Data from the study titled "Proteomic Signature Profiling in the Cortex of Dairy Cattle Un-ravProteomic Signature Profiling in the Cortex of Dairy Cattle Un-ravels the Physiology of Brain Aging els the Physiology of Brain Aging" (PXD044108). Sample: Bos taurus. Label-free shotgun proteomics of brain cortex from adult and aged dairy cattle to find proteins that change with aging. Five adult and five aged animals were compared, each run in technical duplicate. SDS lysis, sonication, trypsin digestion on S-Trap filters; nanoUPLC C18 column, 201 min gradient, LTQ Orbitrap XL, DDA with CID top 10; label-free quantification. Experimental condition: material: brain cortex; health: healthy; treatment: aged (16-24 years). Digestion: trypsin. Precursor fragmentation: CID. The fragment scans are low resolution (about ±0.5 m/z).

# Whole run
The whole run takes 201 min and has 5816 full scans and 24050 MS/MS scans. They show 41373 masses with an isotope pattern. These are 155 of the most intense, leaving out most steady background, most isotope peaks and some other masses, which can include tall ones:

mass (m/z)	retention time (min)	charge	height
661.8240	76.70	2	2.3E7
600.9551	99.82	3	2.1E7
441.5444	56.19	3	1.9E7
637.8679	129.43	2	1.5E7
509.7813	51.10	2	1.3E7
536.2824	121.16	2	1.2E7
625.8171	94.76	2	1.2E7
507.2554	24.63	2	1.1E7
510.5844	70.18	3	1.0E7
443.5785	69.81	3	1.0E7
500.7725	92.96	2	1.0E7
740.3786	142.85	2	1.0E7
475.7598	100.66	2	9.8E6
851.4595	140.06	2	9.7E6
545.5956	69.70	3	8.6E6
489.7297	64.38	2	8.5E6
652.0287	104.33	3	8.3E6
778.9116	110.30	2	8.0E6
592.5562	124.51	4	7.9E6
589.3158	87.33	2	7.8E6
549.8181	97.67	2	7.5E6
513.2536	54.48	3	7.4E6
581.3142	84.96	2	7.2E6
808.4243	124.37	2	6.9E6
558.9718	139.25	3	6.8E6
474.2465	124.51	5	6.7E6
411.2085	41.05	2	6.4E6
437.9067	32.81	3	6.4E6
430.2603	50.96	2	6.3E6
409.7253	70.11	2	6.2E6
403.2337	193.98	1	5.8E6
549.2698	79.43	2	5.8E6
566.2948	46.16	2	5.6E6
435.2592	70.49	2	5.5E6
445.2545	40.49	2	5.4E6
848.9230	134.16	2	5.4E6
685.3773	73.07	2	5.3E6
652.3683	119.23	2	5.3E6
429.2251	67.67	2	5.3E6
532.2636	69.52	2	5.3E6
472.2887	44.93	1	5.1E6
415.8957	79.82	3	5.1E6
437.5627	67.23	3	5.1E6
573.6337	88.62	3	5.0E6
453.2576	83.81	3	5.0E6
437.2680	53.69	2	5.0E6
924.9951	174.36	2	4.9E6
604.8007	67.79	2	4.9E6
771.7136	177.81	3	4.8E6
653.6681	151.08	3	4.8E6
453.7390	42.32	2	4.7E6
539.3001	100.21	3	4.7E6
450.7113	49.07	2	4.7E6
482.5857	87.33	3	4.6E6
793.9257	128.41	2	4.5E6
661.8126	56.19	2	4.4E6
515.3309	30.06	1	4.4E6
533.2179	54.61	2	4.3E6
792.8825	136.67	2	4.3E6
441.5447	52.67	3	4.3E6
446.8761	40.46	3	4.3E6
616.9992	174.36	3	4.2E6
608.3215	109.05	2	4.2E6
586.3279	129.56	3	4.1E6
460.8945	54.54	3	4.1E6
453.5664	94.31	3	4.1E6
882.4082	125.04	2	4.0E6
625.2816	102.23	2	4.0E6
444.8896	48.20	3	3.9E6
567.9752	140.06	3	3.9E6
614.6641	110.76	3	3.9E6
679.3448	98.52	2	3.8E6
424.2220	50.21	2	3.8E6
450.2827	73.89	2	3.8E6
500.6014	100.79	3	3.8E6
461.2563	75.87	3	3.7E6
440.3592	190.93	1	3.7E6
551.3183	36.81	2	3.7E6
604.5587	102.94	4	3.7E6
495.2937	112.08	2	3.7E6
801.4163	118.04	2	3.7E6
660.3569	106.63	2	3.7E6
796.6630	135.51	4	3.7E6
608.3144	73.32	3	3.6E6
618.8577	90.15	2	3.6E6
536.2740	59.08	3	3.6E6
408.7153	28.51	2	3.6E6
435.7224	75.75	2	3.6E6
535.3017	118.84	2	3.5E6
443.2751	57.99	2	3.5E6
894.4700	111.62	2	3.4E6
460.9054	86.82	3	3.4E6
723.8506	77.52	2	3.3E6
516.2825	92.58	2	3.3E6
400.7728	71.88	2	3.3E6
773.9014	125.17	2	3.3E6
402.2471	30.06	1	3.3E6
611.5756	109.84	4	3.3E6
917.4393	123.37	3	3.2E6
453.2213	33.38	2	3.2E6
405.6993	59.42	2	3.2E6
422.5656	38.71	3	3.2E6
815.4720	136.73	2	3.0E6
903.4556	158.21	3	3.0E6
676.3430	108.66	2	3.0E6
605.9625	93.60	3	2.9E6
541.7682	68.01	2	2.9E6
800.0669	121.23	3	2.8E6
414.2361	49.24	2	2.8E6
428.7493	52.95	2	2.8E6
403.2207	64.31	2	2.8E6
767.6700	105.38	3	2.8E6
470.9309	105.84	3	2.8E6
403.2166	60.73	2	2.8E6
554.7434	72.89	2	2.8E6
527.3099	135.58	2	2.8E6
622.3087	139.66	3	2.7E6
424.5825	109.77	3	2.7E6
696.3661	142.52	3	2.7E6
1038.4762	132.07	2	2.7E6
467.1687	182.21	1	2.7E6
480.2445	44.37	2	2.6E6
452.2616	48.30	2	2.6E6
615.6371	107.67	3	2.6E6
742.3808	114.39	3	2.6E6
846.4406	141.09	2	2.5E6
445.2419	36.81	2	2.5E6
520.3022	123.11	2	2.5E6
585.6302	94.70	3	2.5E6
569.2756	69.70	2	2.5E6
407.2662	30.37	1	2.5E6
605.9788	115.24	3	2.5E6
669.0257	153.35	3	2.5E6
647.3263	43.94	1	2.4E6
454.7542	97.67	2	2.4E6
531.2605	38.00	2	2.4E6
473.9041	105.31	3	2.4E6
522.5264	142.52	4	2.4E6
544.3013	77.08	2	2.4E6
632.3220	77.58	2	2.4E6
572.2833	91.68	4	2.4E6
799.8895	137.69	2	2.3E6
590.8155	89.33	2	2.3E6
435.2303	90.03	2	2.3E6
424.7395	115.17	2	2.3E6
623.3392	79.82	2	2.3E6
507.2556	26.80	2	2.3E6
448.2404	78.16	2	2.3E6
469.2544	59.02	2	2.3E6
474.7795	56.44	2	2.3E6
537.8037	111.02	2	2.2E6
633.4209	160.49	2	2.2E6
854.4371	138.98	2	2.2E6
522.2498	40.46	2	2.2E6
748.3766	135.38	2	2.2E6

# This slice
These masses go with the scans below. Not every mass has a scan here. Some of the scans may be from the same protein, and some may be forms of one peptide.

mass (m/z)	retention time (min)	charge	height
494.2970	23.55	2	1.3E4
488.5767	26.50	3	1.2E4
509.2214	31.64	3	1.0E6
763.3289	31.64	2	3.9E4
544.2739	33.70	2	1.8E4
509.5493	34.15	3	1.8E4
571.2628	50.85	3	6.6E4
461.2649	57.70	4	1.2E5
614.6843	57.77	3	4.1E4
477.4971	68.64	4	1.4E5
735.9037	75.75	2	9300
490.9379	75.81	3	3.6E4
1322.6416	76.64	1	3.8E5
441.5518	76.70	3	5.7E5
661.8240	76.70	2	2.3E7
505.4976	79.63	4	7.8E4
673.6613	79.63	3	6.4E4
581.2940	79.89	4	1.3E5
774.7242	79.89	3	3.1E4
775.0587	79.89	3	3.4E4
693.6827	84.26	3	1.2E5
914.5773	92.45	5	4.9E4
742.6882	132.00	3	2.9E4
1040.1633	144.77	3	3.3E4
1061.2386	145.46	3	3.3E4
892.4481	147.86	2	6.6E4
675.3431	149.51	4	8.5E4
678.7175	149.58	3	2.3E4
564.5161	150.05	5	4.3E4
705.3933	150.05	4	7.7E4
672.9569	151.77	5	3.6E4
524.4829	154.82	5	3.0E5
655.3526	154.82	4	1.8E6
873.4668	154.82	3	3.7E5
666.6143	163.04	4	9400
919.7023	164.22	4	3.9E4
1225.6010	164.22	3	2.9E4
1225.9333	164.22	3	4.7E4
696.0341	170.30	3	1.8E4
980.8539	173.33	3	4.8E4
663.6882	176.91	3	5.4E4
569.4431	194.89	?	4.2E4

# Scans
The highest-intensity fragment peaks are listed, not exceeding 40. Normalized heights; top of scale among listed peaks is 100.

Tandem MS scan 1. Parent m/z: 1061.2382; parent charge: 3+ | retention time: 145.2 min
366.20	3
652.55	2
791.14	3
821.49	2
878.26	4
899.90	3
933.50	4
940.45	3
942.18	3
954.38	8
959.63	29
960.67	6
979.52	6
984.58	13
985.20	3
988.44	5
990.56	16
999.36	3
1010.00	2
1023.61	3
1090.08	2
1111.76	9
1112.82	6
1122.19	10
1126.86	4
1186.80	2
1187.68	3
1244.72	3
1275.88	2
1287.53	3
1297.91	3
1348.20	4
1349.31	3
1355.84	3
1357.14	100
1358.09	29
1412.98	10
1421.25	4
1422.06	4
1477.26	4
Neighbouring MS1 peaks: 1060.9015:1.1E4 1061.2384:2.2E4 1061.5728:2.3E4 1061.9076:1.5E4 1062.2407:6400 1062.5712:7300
Peptide: LVQQPQNMSTFIN(+0.98)RPALGILPPENFVEK
Conf.: uncertain
Lower-ranked matches: LVQQPQN(+0.98)MSTFINRPALGILPPENFVEK (outside chance)
From: 4-aminobutyrate aminotransferase, mitochondrial (ABAT, A2VDK2), if the peptide is right
Peak identities (first sequence): 954.38 [y17++]; 959.63 [y8]; 960.67 [y8 13C]; 984.58 [y26-H2O+++]; 999.36 [b18++]; 1111.76 [b20++]; 1122.19 [y20++]; 1187.68 [y21++]; 1244.72 [y22++]; 1348.20 [y24-H2O++]; 1355.84 [y12]; 1357.14 [y24++]; 1421.25 [y25++]

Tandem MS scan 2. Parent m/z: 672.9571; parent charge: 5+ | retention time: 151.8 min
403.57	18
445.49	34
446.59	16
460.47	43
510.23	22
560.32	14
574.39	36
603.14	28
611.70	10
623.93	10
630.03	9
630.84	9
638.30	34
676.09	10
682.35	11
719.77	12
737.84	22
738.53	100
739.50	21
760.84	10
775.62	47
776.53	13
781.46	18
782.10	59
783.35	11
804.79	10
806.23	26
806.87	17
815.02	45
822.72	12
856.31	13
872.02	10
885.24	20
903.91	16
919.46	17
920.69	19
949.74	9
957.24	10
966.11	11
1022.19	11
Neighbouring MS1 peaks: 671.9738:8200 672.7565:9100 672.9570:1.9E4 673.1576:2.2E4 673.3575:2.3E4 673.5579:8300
Peptide: VIHDHFGIVEGLMTTVHAITATQKTVDGPSGK picked at isotope +1
Conf.: probable
From: Glyceraldehyde-3-phosphate dehydrogenase (GAPDH, P10096)
Peak identities: 445.49 [y5]; 460.47 [b8++]; 560.32 [y6]; 574.39 [b10++]; 603.14 [b11++]; 638.30 [y19+++]; 719.77 [y21+++]; 738.53 [y22+++]; 775.62 [b14++]; 806.23 [y16++ or b7]; 919.46 [b8]; 966.11 [y28+++]; 1022.19 [y20++]

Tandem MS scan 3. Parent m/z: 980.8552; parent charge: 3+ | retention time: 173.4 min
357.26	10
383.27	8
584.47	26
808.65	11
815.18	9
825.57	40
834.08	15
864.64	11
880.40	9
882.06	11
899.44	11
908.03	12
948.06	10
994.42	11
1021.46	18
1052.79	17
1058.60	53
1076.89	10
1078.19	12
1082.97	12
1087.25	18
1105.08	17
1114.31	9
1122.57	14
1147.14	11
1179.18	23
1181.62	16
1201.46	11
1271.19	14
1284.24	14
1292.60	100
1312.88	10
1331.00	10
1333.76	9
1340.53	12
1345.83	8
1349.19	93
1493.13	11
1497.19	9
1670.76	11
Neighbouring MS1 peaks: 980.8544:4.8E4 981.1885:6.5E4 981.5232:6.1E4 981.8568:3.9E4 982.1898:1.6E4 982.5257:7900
Peptide: NEGVSSVLLGASSADQLMENIGAIQVLPK
Conf.: probable
From: Voltage-gated potassium channel subunit beta-2 (KCNAB2, Q27955)
Peak identities: 357.26 [y3]; 383.27 [b4-NH3]; 584.47 [y5]; 815.18 [b17++]; 825.57 [y8]; 880.40 [b18++]; 899.44 [b9]; 1021.46 [y20++]; 1052.79 [y10]; 1058.60 [b21++]; 1078.19 [y21++ or b22-H2O++]; 1087.25 [b22++]; 1122.57 [b23++]; 1179.18 [b24++]; 1181.62 [y11]; 1201.46 [b13]; 1271.19 [y25++]; 1292.60 [b26++]; 1312.88 [y12]; 1349.19 [y27++ or b27++]

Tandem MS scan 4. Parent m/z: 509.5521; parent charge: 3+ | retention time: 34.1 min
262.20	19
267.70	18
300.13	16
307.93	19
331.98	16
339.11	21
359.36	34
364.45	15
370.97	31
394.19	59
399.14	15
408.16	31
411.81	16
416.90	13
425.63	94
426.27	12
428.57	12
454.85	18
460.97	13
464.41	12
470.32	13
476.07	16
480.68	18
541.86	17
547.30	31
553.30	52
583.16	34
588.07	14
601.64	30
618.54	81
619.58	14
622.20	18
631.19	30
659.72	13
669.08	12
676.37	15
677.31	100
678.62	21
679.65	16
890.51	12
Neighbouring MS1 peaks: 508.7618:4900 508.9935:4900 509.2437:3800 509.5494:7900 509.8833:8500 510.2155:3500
Peptide: no confident match

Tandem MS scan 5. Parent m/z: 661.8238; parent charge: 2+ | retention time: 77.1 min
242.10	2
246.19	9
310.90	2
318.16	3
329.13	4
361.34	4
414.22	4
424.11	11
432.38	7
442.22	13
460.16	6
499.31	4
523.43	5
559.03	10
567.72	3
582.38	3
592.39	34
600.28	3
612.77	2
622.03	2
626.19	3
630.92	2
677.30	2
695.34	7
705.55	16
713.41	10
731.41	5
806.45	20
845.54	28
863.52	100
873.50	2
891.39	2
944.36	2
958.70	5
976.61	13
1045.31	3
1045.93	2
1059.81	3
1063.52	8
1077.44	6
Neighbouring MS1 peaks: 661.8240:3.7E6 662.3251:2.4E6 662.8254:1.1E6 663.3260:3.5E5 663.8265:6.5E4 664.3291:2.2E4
Peptide: TSASIGTLC(+57.02)ADAR
Conf.: secure
From: Myelin proteolipid protein (PLP1, P04116)
Peak identities: 242.10 [b3-H2O]; 246.19 [y2]; 329.13 [b4-H2O]; 361.34 [y3]; 414.22 [y4-H2O]; 442.22 [b5-H2O]; 460.16 [b5]; 499.31 [b6-H2O]; 559.03 [y11-H2O++]; 592.39 [y5]; 600.28 [b7-H2O]; 705.55 [y6]; 713.41 [b8-H2O]; 731.41 [b8]; 806.45 [y7]; 845.54 [y8-H2O]; 863.52 [y8]; 873.50 [b9-H2O]; 891.39 [b9]; 958.70 [y9-H2O]; 976.61 [y9]; 1063.52 [y10]; 1077.44 [b11]

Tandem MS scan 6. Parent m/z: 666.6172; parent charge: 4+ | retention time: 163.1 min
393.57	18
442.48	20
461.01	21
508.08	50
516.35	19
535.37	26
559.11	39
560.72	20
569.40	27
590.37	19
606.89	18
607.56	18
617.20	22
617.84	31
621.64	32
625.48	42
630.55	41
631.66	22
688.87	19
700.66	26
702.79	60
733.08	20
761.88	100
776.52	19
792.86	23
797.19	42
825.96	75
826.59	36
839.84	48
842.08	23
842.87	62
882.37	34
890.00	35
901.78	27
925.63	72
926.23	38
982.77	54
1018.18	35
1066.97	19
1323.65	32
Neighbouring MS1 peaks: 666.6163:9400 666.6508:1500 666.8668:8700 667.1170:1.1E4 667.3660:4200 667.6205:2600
Peptide: unknown

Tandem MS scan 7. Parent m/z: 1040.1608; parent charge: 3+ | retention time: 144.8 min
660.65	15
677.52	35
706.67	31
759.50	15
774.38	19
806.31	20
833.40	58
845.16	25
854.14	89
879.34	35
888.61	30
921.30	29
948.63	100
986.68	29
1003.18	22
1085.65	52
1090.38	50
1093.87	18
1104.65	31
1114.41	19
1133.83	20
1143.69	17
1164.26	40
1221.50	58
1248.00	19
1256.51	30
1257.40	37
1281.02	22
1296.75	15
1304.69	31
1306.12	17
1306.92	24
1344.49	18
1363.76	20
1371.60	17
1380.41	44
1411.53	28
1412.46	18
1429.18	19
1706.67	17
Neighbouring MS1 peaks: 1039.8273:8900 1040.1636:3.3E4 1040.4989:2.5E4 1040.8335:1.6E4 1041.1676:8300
Peptide: FLVFVANFDENDPKTFEGVDPQNTSMR picked at isotope +1
Conf.: favoured
Lower-ranked matches: FLVFVAN(+0.98)FDENDPKTFEGVDPQNTSMR (outside chance)
From: Rab GDP dissociation inhibitor alpha (GDI1, P21856)
Peak identities (first sequence): 677.52 [b6]; 774.38 [b7-NH3]; 833.40 [y7]; 845.16 [y15-H2O++]; 854.14 [y15++]; 948.63 [y8]; 1085.65 [b19++]; 1090.38 [y19++]; 1104.65 [y10]; 1164.26 [y20++]; 1221.50 [y21++]; 1256.51 [y22++]; 1296.75 [b11]; 1306.12 [y23++]; 1411.53 [b12]; 1412.46 [b12 13C]; 1429.18 [y25++]; 1706.67 [y15]

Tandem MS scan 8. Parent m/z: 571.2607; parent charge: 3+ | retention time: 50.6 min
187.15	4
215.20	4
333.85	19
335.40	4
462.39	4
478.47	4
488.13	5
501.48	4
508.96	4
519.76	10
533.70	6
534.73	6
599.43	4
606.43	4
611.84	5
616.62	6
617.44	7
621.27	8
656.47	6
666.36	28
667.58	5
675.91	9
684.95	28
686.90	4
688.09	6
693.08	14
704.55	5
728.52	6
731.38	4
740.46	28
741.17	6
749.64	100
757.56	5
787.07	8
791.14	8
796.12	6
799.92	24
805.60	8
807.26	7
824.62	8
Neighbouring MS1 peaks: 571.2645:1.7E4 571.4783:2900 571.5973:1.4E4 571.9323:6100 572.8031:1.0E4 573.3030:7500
Peptide: ITEGASDVDGTPPHC(+57.02)R
Conf.: secure
From: Ermin (ERMN, Q3ZBR9)
Peak identities: 187.15 [a2]; 215.20 [b2]; 333.85 [y5++]; 519.76 [y9++]; 666.36 [y5]; 675.91 [y13-H2O++]; 684.95 [y13++]; 740.46 [y14-H2O++]; 749.64 [y14++]; 799.92 [y15++]; 824.62 [y7]

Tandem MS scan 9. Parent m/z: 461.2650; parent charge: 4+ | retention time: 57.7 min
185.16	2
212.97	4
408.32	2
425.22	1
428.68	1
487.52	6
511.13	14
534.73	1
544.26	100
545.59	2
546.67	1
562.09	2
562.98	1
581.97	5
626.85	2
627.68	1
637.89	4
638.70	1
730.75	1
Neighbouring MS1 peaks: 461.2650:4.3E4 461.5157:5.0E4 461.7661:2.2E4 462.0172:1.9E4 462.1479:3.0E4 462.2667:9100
Peptide: VLVAGKPAESSAVAASEKK
Conf.: probable
From: NADH dehydrogenase [ubiquinone] 1 alpha subcomplex subunit 7 (NDUFA7, Q05752)
Peak identities: 185.16 [a2]; 212.97 [b2]; 487.52 [y15+++]; 511.13 [y16+++ or b11-H2O++]; 544.26 [y17+++]; 581.97 [y18+++]; 637.89 [y13++]

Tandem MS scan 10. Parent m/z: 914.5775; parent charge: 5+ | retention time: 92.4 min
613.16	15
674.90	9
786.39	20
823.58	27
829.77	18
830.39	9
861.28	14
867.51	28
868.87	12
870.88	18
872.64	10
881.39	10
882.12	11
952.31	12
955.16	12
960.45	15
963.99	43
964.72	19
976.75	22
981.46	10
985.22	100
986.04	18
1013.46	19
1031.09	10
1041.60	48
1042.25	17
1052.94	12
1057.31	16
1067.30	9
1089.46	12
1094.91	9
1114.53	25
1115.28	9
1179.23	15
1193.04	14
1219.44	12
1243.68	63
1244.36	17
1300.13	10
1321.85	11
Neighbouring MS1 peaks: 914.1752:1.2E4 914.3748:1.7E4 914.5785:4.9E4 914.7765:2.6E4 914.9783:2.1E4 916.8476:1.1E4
Peptide: SSQVDLSHSKQDEEQEVWDEEINNDDDDDC(+57.02)KDDEDEVR picked at isotope +2
Conf.: outside chance
Lower-ranked matches: SSQVDLSHSKQDEEQEVWDEEINN(+0.98)DDDDDC(+57.02)KDDEDEVR picked at isotope +1 (outside chance); SSQVDLSHSKQDEEQEVWDEEIN(+0.98)NDDDDDC(+57.02)KDDEDEVR picked at isotope +1 (outside chance)
From: Ermin (ERMN, Q3ZBR9), if the peptide is right
Peak identities (first sequence): 870.88 [y14++]; 963.99 [b17++]; 985.22 [y16++]; 1041.60 [y17++]; 1057.31 [b18++]; 1114.53 [b19++]; 1179.23 [b20++]; 1243.68 [b21++]; 1300.13 [b22++]

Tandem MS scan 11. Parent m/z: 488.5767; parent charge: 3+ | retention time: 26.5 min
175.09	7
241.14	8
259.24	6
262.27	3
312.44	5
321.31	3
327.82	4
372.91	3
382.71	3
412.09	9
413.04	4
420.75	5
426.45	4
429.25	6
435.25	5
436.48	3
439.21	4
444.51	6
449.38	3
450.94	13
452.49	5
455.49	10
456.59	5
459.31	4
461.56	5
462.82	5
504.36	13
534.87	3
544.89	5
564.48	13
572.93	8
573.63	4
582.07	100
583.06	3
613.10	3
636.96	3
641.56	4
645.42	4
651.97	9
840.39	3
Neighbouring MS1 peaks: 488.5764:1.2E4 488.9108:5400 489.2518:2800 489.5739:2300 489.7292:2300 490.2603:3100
Peptide: GSRGQ(+0.98)HQAHSLER
Conf.: favoured
From: Myelin proteolipid protein (PLP1, P04116), if the peptide is right
Peak identities: 175.09 [y1]; 412.09 [b8++ or y7-H2O++]; 420.75 [y7++]; 504.36 [y4]; 582.07 [y10++]; 645.42 [b12++]; 840.39 [y7]

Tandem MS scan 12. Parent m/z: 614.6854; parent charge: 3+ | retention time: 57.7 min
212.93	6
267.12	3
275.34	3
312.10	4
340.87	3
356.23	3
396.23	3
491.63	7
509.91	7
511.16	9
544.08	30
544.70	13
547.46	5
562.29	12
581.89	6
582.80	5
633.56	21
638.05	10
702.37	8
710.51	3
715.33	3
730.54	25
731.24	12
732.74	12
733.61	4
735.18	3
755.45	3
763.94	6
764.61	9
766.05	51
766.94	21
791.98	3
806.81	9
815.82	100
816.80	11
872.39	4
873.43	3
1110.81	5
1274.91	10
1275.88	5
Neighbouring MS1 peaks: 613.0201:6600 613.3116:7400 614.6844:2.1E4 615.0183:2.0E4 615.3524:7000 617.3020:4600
Peptide: VLVAGKPAESSAVAASEKK
Conf.: secure
From: NADH dehydrogenase [ubiquinone] 1 alpha subcomplex subunit 7 (NDUFA7, Q05752)
Peak identities: 275.34 [y2]; 491.63 [y4]; 511.16 [y16+++]; 544.08 [y17+++]; 562.29 [y5]; 633.56 [y6]; 638.05 [y13++]; 702.37 [y14++]; 730.54 [y15++]; 732.74 [y7]; 733.61 [y7 13C]; 766.05 [y16++]; 806.81 [y17-H2O++]; 815.82 [y17++]; 872.39 [y18++]; 1110.81 [b12]; 1274.91 [y13]; 1275.88 [y13 13C]

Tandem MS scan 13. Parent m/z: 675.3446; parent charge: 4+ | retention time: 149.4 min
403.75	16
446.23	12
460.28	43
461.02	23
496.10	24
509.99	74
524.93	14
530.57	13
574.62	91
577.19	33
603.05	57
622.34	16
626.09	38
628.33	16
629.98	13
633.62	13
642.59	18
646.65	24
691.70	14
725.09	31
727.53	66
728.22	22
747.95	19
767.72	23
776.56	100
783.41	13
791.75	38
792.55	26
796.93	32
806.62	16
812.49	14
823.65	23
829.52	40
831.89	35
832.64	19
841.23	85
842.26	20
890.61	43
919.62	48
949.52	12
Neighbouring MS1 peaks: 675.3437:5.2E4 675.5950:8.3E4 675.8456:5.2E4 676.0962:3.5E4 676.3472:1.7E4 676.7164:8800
Peptide: VIHDHFGIVEGLMTTVHAIT(+79.97)ATQK
Conf.: uncertain
Lower-ranked matches: VIHDHFGIVEGLMTTVHAITAT(+79.97)QK (uncertain)
From: Glyceraldehyde-3-phosphate dehydrogenase (GAPDH, P10096)
Peak identities (first sequence): 403.75 [b7++]; 460.28 [b8++]; 509.99 [b9++]; 524.93 [y9++]; 574.62 [b10++]; 603.05 [b11++]; 628.33 [y5]; 629.98 [b17+++]; 642.59 [y12-H3PO4++]; 725.09 [b13++]; 727.53 [y14-H3PO4++]; 747.95 [y13++]; 776.56 [y14++]; 812.49 [y7]; 829.52 [y22+++]; 841.23 [y15++]; 890.61 [y16++]; 919.62 [b8]; 949.52 [y8]

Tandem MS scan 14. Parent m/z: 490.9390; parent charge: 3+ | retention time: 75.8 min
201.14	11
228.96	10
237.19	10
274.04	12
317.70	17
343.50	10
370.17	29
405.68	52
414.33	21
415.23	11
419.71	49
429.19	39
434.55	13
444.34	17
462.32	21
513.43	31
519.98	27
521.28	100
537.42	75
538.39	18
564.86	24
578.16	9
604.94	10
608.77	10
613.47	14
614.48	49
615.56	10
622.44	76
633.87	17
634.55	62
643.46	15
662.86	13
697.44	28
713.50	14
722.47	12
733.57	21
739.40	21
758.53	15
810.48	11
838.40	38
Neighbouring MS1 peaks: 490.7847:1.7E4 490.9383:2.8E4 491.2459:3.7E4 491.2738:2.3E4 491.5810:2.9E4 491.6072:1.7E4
Peptide: HVPSSSYVTVAPVK
Conf.: secure
From: Isoform 2 of Plasma membrane calcium-transporting ATPase 4 (ATP2B4, D3K0R6-2) (or a close relative)
Peak identities: 237.19 [b2]; 414.33 [y4]; 429.19 [b8++]; 513.43 [y5]; 564.86 [b11++]; 613.47 [b12++]; 614.48 [y6]; 615.56 [y6 13C]; 662.86 [b13++]; 713.50 [y7]; 758.53 [b7]

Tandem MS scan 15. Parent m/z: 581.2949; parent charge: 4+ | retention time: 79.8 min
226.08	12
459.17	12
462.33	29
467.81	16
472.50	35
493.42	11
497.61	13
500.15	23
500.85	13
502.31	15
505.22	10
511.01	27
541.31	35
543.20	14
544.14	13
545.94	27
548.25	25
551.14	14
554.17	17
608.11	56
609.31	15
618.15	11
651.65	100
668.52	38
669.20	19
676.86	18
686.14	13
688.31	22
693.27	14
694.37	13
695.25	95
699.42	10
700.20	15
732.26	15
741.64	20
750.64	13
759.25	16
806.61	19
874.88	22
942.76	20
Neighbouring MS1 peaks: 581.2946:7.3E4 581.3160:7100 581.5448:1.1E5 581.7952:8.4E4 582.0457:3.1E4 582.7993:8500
Peptide: DKTTLSC(+57.02)QSSGSKPAAQLTWR
Conf.: probable
From: Cell adhesion molecule 3 (CADM3, A0A3Q1M7P7)
Peak identities: 462.33 [y3]; 467.81 [b8++]; 545.94 [b10-H2O++]; 608.11 [y11++]; 618.15 [b12-H2O++]; 651.65 [y12++]; 695.25 [y13++]; 759.25 [y14++]; 806.61 [b7]; 874.88 [b17++]; 942.76 [y8]

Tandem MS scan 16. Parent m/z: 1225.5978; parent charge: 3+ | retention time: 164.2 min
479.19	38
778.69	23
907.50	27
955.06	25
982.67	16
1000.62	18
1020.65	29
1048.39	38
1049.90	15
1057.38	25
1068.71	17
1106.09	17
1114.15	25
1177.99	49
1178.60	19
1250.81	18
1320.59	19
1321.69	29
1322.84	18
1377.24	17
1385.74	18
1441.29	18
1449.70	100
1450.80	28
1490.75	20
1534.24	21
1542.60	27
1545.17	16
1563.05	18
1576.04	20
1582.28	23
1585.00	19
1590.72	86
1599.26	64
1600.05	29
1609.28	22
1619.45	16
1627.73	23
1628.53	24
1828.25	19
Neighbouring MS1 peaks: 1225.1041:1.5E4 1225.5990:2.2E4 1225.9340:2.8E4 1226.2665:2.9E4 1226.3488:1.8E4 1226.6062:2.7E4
Peptide: ISEQPLEEREDEELENTALQATEIEWLGFQK
Conf.: probable
From: Ermin (ERMN, Q3ZBR9)
Peak identities: 479.19 [y4]; 778.69 [y6]; 907.50 [y7]; 1020.65 [y8]; 1048.39 [b18-H2O++ or b18-NH3++]; 1057.38 [b18++]; 1177.99 [b20++]; 1250.81 [y10]; 1321.69 [y11]; 1322.84 [y11 13C]; 1449.70 [y12]; 1450.80 [y12 13C]; 1542.60 [b26++]; 1563.05 [y13]; 1599.26 [b27++]; 1609.28 [y27++]; 1627.73 [b28++]

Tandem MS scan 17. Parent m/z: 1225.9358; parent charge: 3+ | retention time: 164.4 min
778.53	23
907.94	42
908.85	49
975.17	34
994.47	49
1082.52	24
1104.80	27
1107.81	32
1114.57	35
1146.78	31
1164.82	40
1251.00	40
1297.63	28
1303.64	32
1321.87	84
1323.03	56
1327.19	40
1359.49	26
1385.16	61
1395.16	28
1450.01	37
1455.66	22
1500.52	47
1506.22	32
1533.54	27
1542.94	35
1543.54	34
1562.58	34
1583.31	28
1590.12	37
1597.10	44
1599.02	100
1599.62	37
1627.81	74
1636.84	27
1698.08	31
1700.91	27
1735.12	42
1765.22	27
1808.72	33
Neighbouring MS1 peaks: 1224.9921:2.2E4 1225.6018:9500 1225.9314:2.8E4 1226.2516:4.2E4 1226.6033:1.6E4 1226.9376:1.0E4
Peptide: ISEQPLEEREDEELEN(+0.98)TALQATEIEWLGFQK
Conf.: uncertain
Lower-ranked matches: ISEQPLEEREDEELENTALQATEIEWLGFQK picked at isotope +1 (uncertain)
From: Ermin (ERMN, Q3ZBR9)
Peak identities (first sequence): 778.53 [y6]; 907.94 [y7]; 1082.52 [b9]; 1251.00 [y10]; 1297.63 [y22++]; 1321.87 [y11]; 1323.03 [y11 13C]; 1385.16 [b24++]; 1450.01 [y12 or b25++]; 1455.66 [b12]; 1542.94 [b26++]; 1599.62 [b27++]; 1627.81 [b28++]; 1698.08 [b14]; 1735.12 [y15]

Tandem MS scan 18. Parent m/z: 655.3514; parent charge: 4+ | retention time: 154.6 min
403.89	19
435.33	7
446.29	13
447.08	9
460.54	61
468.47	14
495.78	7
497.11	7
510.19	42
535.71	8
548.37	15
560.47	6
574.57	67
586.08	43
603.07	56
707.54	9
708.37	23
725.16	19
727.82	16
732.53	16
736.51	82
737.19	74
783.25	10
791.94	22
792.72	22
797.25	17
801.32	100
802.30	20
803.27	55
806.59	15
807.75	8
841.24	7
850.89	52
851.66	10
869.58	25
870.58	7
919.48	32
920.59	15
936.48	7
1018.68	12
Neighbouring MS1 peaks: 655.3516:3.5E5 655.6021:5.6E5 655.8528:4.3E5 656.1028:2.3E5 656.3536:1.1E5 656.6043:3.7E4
Peptide: VIHDHFGIVEGLMTTVHAITATQK
Conf.: secure
From: Glyceraldehyde-3-phosphate dehydrogenase (GAPDH, P10096)
Peak identities: 403.89 [b7++]; 435.33 [y8++]; 460.54 [b8++]; 510.19 [b9++]; 548.37 [y5]; 574.57 [b10++]; 586.08 [y11++]; 603.07 [b11++]; 708.37 [y13++]; 725.16 [b13++]; 732.53 [y7]; 736.51 [y14++]; 801.32 [y15++]; 806.59 [b7]; 807.75 [b7 13C]; 850.89 [y16++]; 869.58 [y8]; 870.58 [y8 13C]; 919.48 [b8]; 920.59 [b8 13C]; 1018.68 [b9]

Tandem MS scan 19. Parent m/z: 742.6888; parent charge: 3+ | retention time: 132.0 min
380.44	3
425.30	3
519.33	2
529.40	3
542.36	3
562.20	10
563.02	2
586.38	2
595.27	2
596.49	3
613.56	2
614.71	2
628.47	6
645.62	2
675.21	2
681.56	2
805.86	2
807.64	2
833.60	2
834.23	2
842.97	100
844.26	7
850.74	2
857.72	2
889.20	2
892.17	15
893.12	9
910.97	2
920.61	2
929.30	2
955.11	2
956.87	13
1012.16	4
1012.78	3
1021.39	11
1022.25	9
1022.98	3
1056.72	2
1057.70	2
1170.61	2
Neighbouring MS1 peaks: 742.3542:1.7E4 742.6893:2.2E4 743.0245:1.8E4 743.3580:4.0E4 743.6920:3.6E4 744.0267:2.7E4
Peptide: LAEEVPMDVASYLYTGDSHK picked at isotope +1
Conf.: probable
From: Metabotropic glycine receptor (GPR158, E1BBQ2)
Peak identities: 425.30 [b4-H2O]; 519.33 [b10-H2O++]; 562.20 [y15+++]; 892.17 [y16++]; 920.61 [y8]; 956.87 [y17++]; 1012.16 [y18-H2O++]; 1021.39 [y18++]; 1056.72 [y19++]; 1170.61 [y10]

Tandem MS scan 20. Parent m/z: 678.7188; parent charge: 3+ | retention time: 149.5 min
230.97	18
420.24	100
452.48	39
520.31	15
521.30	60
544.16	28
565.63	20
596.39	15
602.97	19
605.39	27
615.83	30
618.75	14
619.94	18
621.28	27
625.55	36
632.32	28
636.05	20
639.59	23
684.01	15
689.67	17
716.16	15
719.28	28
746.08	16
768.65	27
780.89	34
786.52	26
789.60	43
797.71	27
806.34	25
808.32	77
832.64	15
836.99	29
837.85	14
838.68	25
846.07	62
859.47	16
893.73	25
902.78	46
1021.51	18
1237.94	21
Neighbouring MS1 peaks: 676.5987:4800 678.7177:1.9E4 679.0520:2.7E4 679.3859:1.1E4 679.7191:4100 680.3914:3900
Peptide: TEILSLEKPLLLYTGMGR
Conf.: secure
From: NIF3-like protein 1 (NIF3L1, Q05B89)
Peak identities: 230.97 [b2]; 420.24 [y4]; 521.30 [y5]; 544.16 [b5]; 689.67 [y12++]; 746.08 [y13++]; 786.52 [b7]; 789.60 [y14++]; 797.71 [y7]; 808.32 [b14++]; 846.07 [y15++]; 902.78 [y16++]; 1237.94 [b11]

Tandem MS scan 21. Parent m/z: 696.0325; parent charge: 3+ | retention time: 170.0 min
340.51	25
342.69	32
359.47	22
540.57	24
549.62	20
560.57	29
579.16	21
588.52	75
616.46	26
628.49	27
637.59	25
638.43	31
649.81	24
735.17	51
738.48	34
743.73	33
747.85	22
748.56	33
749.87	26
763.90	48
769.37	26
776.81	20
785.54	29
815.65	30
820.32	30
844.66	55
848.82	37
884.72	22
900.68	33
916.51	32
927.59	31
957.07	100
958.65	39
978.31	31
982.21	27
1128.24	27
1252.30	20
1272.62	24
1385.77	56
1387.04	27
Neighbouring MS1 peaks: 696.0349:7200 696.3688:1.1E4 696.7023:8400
Peptide: LAFVGFLGYC(+57.02)SGLIDNAIR
Conf.: probable
From: NADH dehydrogenase [ubiquinone] 1 subunit C2 (NDUFC2, Q02827)
Peak identities: 359.47 [y3]; 588.52 [y5]; 748.56 [b7]; 749.87 [b14++]; 958.65 [y9]; 1272.62 [b12]; 1385.77 [b13]

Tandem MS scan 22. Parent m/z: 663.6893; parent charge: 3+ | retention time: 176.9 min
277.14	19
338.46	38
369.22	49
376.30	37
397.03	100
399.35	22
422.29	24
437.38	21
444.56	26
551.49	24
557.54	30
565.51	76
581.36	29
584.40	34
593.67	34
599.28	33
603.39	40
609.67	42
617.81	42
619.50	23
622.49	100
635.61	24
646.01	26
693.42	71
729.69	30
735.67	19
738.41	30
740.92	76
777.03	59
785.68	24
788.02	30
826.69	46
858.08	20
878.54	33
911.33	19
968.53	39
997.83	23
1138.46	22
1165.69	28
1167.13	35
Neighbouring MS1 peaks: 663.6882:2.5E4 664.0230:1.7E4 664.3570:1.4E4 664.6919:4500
Peptide: EEGVVLEAVAWLAGGAVYR
Conf.: secure
From: Immunoglobulin superfamily member 8 (IGSF8, F1MTR4)
Peak identities: 338.46 [y2]; 437.38 [y3]; 565.51 [y5]; 617.81 [y12++]; 622.49 [y6]; 693.42 [y7]; 738.41 [b7-H2O or y14++]; 777.03 [b16++]; 788.02 [y15++]; 826.69 [b17++]; 997.83 [b10]; 1165.69 [b11-H2O]

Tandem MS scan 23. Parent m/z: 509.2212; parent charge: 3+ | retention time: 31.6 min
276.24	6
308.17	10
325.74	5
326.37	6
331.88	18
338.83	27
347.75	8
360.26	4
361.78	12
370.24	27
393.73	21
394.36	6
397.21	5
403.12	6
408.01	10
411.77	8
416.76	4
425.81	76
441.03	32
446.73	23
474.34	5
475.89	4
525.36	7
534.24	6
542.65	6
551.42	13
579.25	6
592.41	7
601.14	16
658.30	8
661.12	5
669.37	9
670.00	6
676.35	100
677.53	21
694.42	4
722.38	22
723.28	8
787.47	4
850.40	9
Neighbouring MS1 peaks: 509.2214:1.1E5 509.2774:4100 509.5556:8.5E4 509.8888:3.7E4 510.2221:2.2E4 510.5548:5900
Peptide: GMHVC(+57.02)HQPGNTC(+57.02)K
Conf.: secure
From: Synaptophysin (SYP, P20488)
Peak identities: 308.17 [b3-H2O]; 338.83 [y6++]; 361.78 [b6++]; 393.73 [y7-H2O++]; 397.21 [a4]; 416.76 [b7-H2O++]; 425.81 [b7++]; 446.73 [y11+++]; 474.34 [b8++]; 551.42 [y9++]; 579.25 [y5]; 658.30 [y6-H2O]; 669.37 [y11++]; 676.35 [y6]; 677.53 [y6 13C]; 722.38 [b6]; 723.28 [b6 13C]; 850.40 [b7]

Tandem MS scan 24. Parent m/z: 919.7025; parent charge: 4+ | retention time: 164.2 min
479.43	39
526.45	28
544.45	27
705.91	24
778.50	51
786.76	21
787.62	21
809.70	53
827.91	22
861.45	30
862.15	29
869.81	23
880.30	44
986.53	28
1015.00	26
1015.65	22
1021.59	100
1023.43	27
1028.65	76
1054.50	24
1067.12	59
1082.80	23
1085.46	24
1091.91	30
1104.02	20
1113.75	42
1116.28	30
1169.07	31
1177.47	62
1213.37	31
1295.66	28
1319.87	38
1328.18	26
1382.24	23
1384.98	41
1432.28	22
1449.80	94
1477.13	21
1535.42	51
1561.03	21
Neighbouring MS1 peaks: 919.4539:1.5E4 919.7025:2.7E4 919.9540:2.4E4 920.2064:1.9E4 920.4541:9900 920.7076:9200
Peptide: ISEQPLEEREDEELENTALQATEIEWLGFQK picked at isotope +1
Conf.: probable
From: Ermin (ERMN, Q3ZBR9)
Peak identities: 479.43 [y4]; 778.50 [y6]; 1021.59 [b17++]; 1082.80 [b9]; 1113.75 [b19++]; 1116.28 [y28+++]; 1177.47 [b20++]; 1213.37 [b21++]; 1328.18 [b23++]; 1384.98 [b24++]; 1449.80 [y12]; 1561.03 [y26++]

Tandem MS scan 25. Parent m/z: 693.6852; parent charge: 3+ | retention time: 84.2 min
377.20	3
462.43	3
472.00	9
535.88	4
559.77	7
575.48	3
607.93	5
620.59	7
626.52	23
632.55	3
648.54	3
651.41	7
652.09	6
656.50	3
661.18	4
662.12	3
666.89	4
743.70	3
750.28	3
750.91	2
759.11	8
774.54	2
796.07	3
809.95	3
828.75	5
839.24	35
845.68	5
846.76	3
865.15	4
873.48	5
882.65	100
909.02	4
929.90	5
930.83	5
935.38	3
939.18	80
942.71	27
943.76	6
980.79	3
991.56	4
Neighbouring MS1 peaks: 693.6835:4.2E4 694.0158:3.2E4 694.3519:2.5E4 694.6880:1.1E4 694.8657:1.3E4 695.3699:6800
Relative to scan 15, this peptide measures about 243.12 Da lighter. The peaks in common include scan 15's y3, y8 and y14++.
Peptide: TTLSC(+57.02)QSSGSKPAAQLTWR
Conf.: secure
From: Cell adhesion molecule 3 (CADM3, A0A3Q1M7P7)
Peak identities: 462.43 [y3]; 472.00 [y8++]; 575.48 [y4]; 626.52 [y17+++]; 759.11 [y14++]; 774.54 [y6]; 839.24 [y15++]; 845.68 [y7]; 846.76 [y7 13C]; 882.65 [y16++]; 939.18 [y17++]; 942.71 [y8]; 943.76 [y8 13C]

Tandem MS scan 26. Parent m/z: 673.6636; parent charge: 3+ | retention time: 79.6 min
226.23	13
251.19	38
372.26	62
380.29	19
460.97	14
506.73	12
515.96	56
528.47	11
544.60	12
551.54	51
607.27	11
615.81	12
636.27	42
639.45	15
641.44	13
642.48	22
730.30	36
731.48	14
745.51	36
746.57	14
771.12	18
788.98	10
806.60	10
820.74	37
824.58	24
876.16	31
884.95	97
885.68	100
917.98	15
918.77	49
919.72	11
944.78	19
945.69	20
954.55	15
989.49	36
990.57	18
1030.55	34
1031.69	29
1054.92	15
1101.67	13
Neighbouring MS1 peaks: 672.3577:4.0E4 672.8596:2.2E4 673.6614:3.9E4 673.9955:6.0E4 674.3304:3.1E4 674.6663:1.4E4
Peptide: LHEVYFEAPTC(+57.02)QGDPKK
Conf.: secure
From: Synaptophysin (SYP, P20488)
Peak identities: 251.19 [b2]; 372.26 [y3]; 380.29 [b3]; 515.96 [y9++]; 551.54 [y10++]; 615.81 [y11++]; 636.27 [y16+++]; 642.48 [b5]; 771.12 [y13++]; 820.74 [y14++]; 824.58 [b14++]; 884.95 [y15++]; 989.49 [b8]; 990.57 [b8 13C]; 1030.55 [y9]; 1101.67 [y10]

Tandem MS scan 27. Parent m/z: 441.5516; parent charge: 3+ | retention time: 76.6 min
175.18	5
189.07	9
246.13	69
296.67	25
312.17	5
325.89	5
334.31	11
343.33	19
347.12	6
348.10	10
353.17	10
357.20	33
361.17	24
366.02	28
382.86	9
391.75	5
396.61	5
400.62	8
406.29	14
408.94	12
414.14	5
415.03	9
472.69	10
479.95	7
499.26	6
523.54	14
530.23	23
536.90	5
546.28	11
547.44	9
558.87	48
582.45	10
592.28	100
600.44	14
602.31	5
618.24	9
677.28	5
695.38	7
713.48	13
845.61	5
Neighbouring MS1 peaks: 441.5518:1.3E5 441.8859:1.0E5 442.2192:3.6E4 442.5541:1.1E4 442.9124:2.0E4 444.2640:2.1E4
Same neutral mass as scan 5, at another charge and at about the same time. Recurring here: that scan's y2, y3 and y5.
Peptide: TSASIGTLC(+57.02)ADAR
Conf.: secure
From: Myelin proteolipid protein (PLP1, P04116)
Peak identities: 175.18 [y1]; 189.07 [b2]; 246.13 [y2]; 296.67 [y5++]; 347.12 [b4]; 353.17 [y6++]; 357.20 [b8-H2O++]; 361.17 [y3]; 414.14 [y4-H2O]; 472.69 [b10-H2O++]; 499.26 [b6-H2O]; 530.23 [b11-H2O++]; 558.87 [y11-H2O++]; 592.28 [y5]; 602.31 [y12-H2O++]; 618.24 [b7]

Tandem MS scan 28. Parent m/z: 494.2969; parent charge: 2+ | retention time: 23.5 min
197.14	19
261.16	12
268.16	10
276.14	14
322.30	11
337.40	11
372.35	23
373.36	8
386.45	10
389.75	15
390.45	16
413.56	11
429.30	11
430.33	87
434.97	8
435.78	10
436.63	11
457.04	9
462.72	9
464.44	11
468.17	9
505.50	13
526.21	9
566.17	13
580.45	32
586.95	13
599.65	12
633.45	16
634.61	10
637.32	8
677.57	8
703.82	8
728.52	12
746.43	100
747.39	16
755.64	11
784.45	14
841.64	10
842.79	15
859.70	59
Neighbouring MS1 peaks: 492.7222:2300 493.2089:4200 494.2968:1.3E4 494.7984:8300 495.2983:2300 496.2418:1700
Peptide: KILKDEGGK
Conf.: secure
From: ADP/ATP translocase 3 (SLC25A6, P32007)
Peak identities: 261.16 [y3]; 337.40 [b3-H2O]; 390.45 [y4]; 430.33 [y8++]; 505.50 [y5]; 580.45 [b5-H2O]; 633.45 [y6]; 746.43 [y7]; 747.39 [y7 13C]; 784.45 [b7]; 841.64 [b8]; 859.70 [y8]

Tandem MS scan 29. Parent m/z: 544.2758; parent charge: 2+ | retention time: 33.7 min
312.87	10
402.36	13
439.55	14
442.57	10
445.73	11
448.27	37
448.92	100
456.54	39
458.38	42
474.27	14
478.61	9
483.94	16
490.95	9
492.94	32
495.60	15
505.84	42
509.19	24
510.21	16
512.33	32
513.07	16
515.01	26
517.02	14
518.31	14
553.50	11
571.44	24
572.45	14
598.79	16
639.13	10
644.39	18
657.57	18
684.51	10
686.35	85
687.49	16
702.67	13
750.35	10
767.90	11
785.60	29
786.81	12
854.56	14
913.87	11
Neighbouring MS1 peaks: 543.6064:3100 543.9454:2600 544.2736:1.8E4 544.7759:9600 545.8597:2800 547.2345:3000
Peptide: SSQVDLSHSK
Conf.: secure
From: Ermin (ERMN, Q3ZBR9)
Peak identities: 402.36 [b4]; 458.38 [y4]; 571.44 [y5]; 686.35 [y6]; 687.49 [y6 13C]; 785.60 [y7]; 854.56 [b8]

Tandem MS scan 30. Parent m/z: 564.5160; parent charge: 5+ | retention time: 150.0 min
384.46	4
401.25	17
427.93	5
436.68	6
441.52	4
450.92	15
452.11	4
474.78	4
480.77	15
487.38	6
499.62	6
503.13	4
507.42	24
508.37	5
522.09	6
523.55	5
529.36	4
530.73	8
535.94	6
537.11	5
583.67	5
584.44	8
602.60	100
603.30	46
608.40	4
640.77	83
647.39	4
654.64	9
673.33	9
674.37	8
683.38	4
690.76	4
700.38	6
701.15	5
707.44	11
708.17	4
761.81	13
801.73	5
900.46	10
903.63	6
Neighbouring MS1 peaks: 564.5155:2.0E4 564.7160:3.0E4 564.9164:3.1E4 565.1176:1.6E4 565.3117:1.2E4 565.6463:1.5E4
Peptide: NKDDQVTVIGAGVTLHEALAAADLLKR
Conf.: probable
From: Transketolase (TKT, Q6B855)
Peak identities: 401.25 [b7++]; 450.92 [b8++]; 507.42 [b9++]; 529.36 [y4]; 602.60 [y18+++]; 654.64 [y12++ or b19+++]; 700.38 [b6]; 707.44 [y21+++]; 761.81 [y14++]; 900.46 [b8]; 903.63 [y18++]

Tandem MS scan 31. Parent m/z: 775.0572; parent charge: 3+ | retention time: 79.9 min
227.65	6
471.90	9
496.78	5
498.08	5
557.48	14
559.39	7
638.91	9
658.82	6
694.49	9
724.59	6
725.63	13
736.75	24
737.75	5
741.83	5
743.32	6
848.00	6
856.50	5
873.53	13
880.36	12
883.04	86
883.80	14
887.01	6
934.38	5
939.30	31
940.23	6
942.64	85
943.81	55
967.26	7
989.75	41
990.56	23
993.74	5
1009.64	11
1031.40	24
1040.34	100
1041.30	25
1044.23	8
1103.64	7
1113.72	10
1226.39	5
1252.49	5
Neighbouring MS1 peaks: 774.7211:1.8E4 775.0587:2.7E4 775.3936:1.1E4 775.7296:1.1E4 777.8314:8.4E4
Peptide: DKTTLSC(+57.02)QSSGSKPAAQLTWR picked at isotope +1
Conf.: favoured
Lower-ranked matches: DKTTLSC(+57.02)QSSGSKPAAQ(+0.98)LTWR (outside chance); DKTTLSC(+57.02)Q(+0.98)SSGSKPAAQLTWR (outside chance)
From: Cell adhesion molecule 3 (CADM3, A0A3Q1M7P7)
Peak identities (first sequence): 471.90 [y8++]; 559.39 [b5]; 736.75 [y20+++]; 873.53 [y16-H2O++]; 934.38 [b8]; 939.30 [y17++]; 942.64 [y8]; 943.81 [y8 13C]; 989.75 [y18++]; 1031.40 [y19-H2O++ or y19-NH3++]; 1040.34 [y19++]; 1252.49 [b12]

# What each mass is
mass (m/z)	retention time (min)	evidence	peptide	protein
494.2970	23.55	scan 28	KILKDEGGK	SLC25A6
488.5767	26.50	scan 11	GSRGQ(+0.98)HQAHSLER (uncertain)	PLP1, if the peptide is right
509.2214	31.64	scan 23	GMHVC(+57.02)HQPGNTC(+57.02)K	SYP
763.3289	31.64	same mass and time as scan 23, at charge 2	GMHVC(+57.02)HQPGNTC(+57.02)K	SYP
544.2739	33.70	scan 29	SSQVDLSHSK	ERMN
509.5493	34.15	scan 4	unlabelled	-
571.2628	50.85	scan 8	ITEGASDVDGTPPHC(+57.02)R	ERMN
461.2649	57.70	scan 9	VLVAGKPAESSAVAASEKK	NDUFA7
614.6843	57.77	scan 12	VLVAGKPAESSAVAASEKK	NDUFA7
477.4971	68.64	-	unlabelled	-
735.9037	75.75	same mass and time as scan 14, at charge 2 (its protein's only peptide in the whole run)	HVPSSSYVTVAPVK	ATP2B4 (or a close relative) (rests on one peptide)
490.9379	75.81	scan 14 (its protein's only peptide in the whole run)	HVPSSSYVTVAPVK	ATP2B4 (or a close relative) (rests on one peptide)
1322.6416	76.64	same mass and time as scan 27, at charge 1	TSASIGTLC(+57.02)ADAR	PLP1
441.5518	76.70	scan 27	TSASIGTLC(+57.02)ADAR	PLP1
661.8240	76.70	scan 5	TSASIGTLC(+57.02)ADAR	PLP1
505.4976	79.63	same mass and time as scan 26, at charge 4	LHEVYFEAPTC(+57.02)QGDPKK	SYP
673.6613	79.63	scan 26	LHEVYFEAPTC(+57.02)QGDPKK	SYP
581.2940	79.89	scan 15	DKTTLSC(+57.02)QSSGSKPAAQLTWR	CADM3
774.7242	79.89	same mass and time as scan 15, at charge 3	DKTTLSC(+57.02)QSSGSKPAAQLTWR	CADM3
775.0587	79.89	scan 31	DKTTLSC(+57.02)QSSGSKPAAQLTWR picked at isotope +1 (uncertain)	CADM3
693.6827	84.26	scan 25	TTLSC(+57.02)QSSGSKPAAQLTWR	CADM3
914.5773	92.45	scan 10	SSQVDLSHSKQDEEQEVWDEEINNDDDDDC(+57.02)KDDEDEVR picked at isotope +2 (only a guess)	ERMN, if the peptide is right
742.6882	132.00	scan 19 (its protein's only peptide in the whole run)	LAEEVPMDVASYLYTGDSHK picked at isotope +1	GPR158 (rests on one peptide)
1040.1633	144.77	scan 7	FLVFVANFDENDPKTFEGVDPQNTSMR picked at isotope +1 (modification uncertain)	GDI1
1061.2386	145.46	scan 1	LVQQPQNMSTFIN(+0.98)RPALGILPPENFVEK (uncertain)	ABAT, if the peptide is right
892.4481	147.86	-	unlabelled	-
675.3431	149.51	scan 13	VIHDHFGIVEGLMTTVHAIT(+79.97)ATQK (site uncertain)	GAPDH
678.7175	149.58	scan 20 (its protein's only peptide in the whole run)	TEILSLEKPLLLYTGMGR	NIF3L1 (rests on one peptide)
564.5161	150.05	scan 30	NKDDQVTVIGAGVTLHEALAAADLLKR	TKT
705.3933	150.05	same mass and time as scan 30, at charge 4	NKDDQVTVIGAGVTLHEALAAADLLKR	TKT
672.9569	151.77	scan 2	VIHDHFGIVEGLMTTVHAITATQKTVDGPSGK picked at isotope +1	GAPDH
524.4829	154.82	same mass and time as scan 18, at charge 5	VIHDHFGIVEGLMTTVHAITATQK	GAPDH
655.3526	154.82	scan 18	VIHDHFGIVEGLMTTVHAITATQK	GAPDH
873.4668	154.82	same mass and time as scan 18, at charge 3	VIHDHFGIVEGLMTTVHAITATQK	GAPDH
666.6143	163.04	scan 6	unlabelled	-
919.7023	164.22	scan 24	ISEQPLEEREDEELENTALQATEIEWLGFQK picked at isotope +1	ERMN
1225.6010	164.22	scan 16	ISEQPLEEREDEELENTALQATEIEWLGFQK	ERMN
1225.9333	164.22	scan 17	ISEQPLEEREDEELEN(+0.98)TALQATEIEWLGFQK (uncertain)	ERMN
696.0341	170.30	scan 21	LAFVGFLGYC(+57.02)SGLIDNAIR	NDUFC2
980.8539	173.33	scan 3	NEGVSSVLLGASSADQLMENIGAIQVLPK	KCNAB2
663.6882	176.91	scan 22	EEGVVLEAVAWLAGGAVYR	IGSF8
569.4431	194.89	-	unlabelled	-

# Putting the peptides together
- Scans 2, 13 and 18: 2 peptides of Glyceraldehyde-3-phosphate dehydrogenase (GAPDH, P10096). These scans cover residues 161-192 of its 333 residues.
- Scans 8, 16, 17, 24 and 29: 3 peptides of Ermin (ERMN, Q3ZBR9). These scans cover residues 29-44 and 133-173 of its 282 residues. Scan 10 may belong here too.
- Scans 15, 25 and 31: 2 peptides of Cell adhesion molecule 3 (CADM3, A0A3Q1M7P7). These scans cover residues 183-203 of its 435 residues.
- Scans 23 and 26: 2 peptides of Synaptophysin (SYP, P20488). These scans cover residues 77-93 and 179-191 of its 313 residues.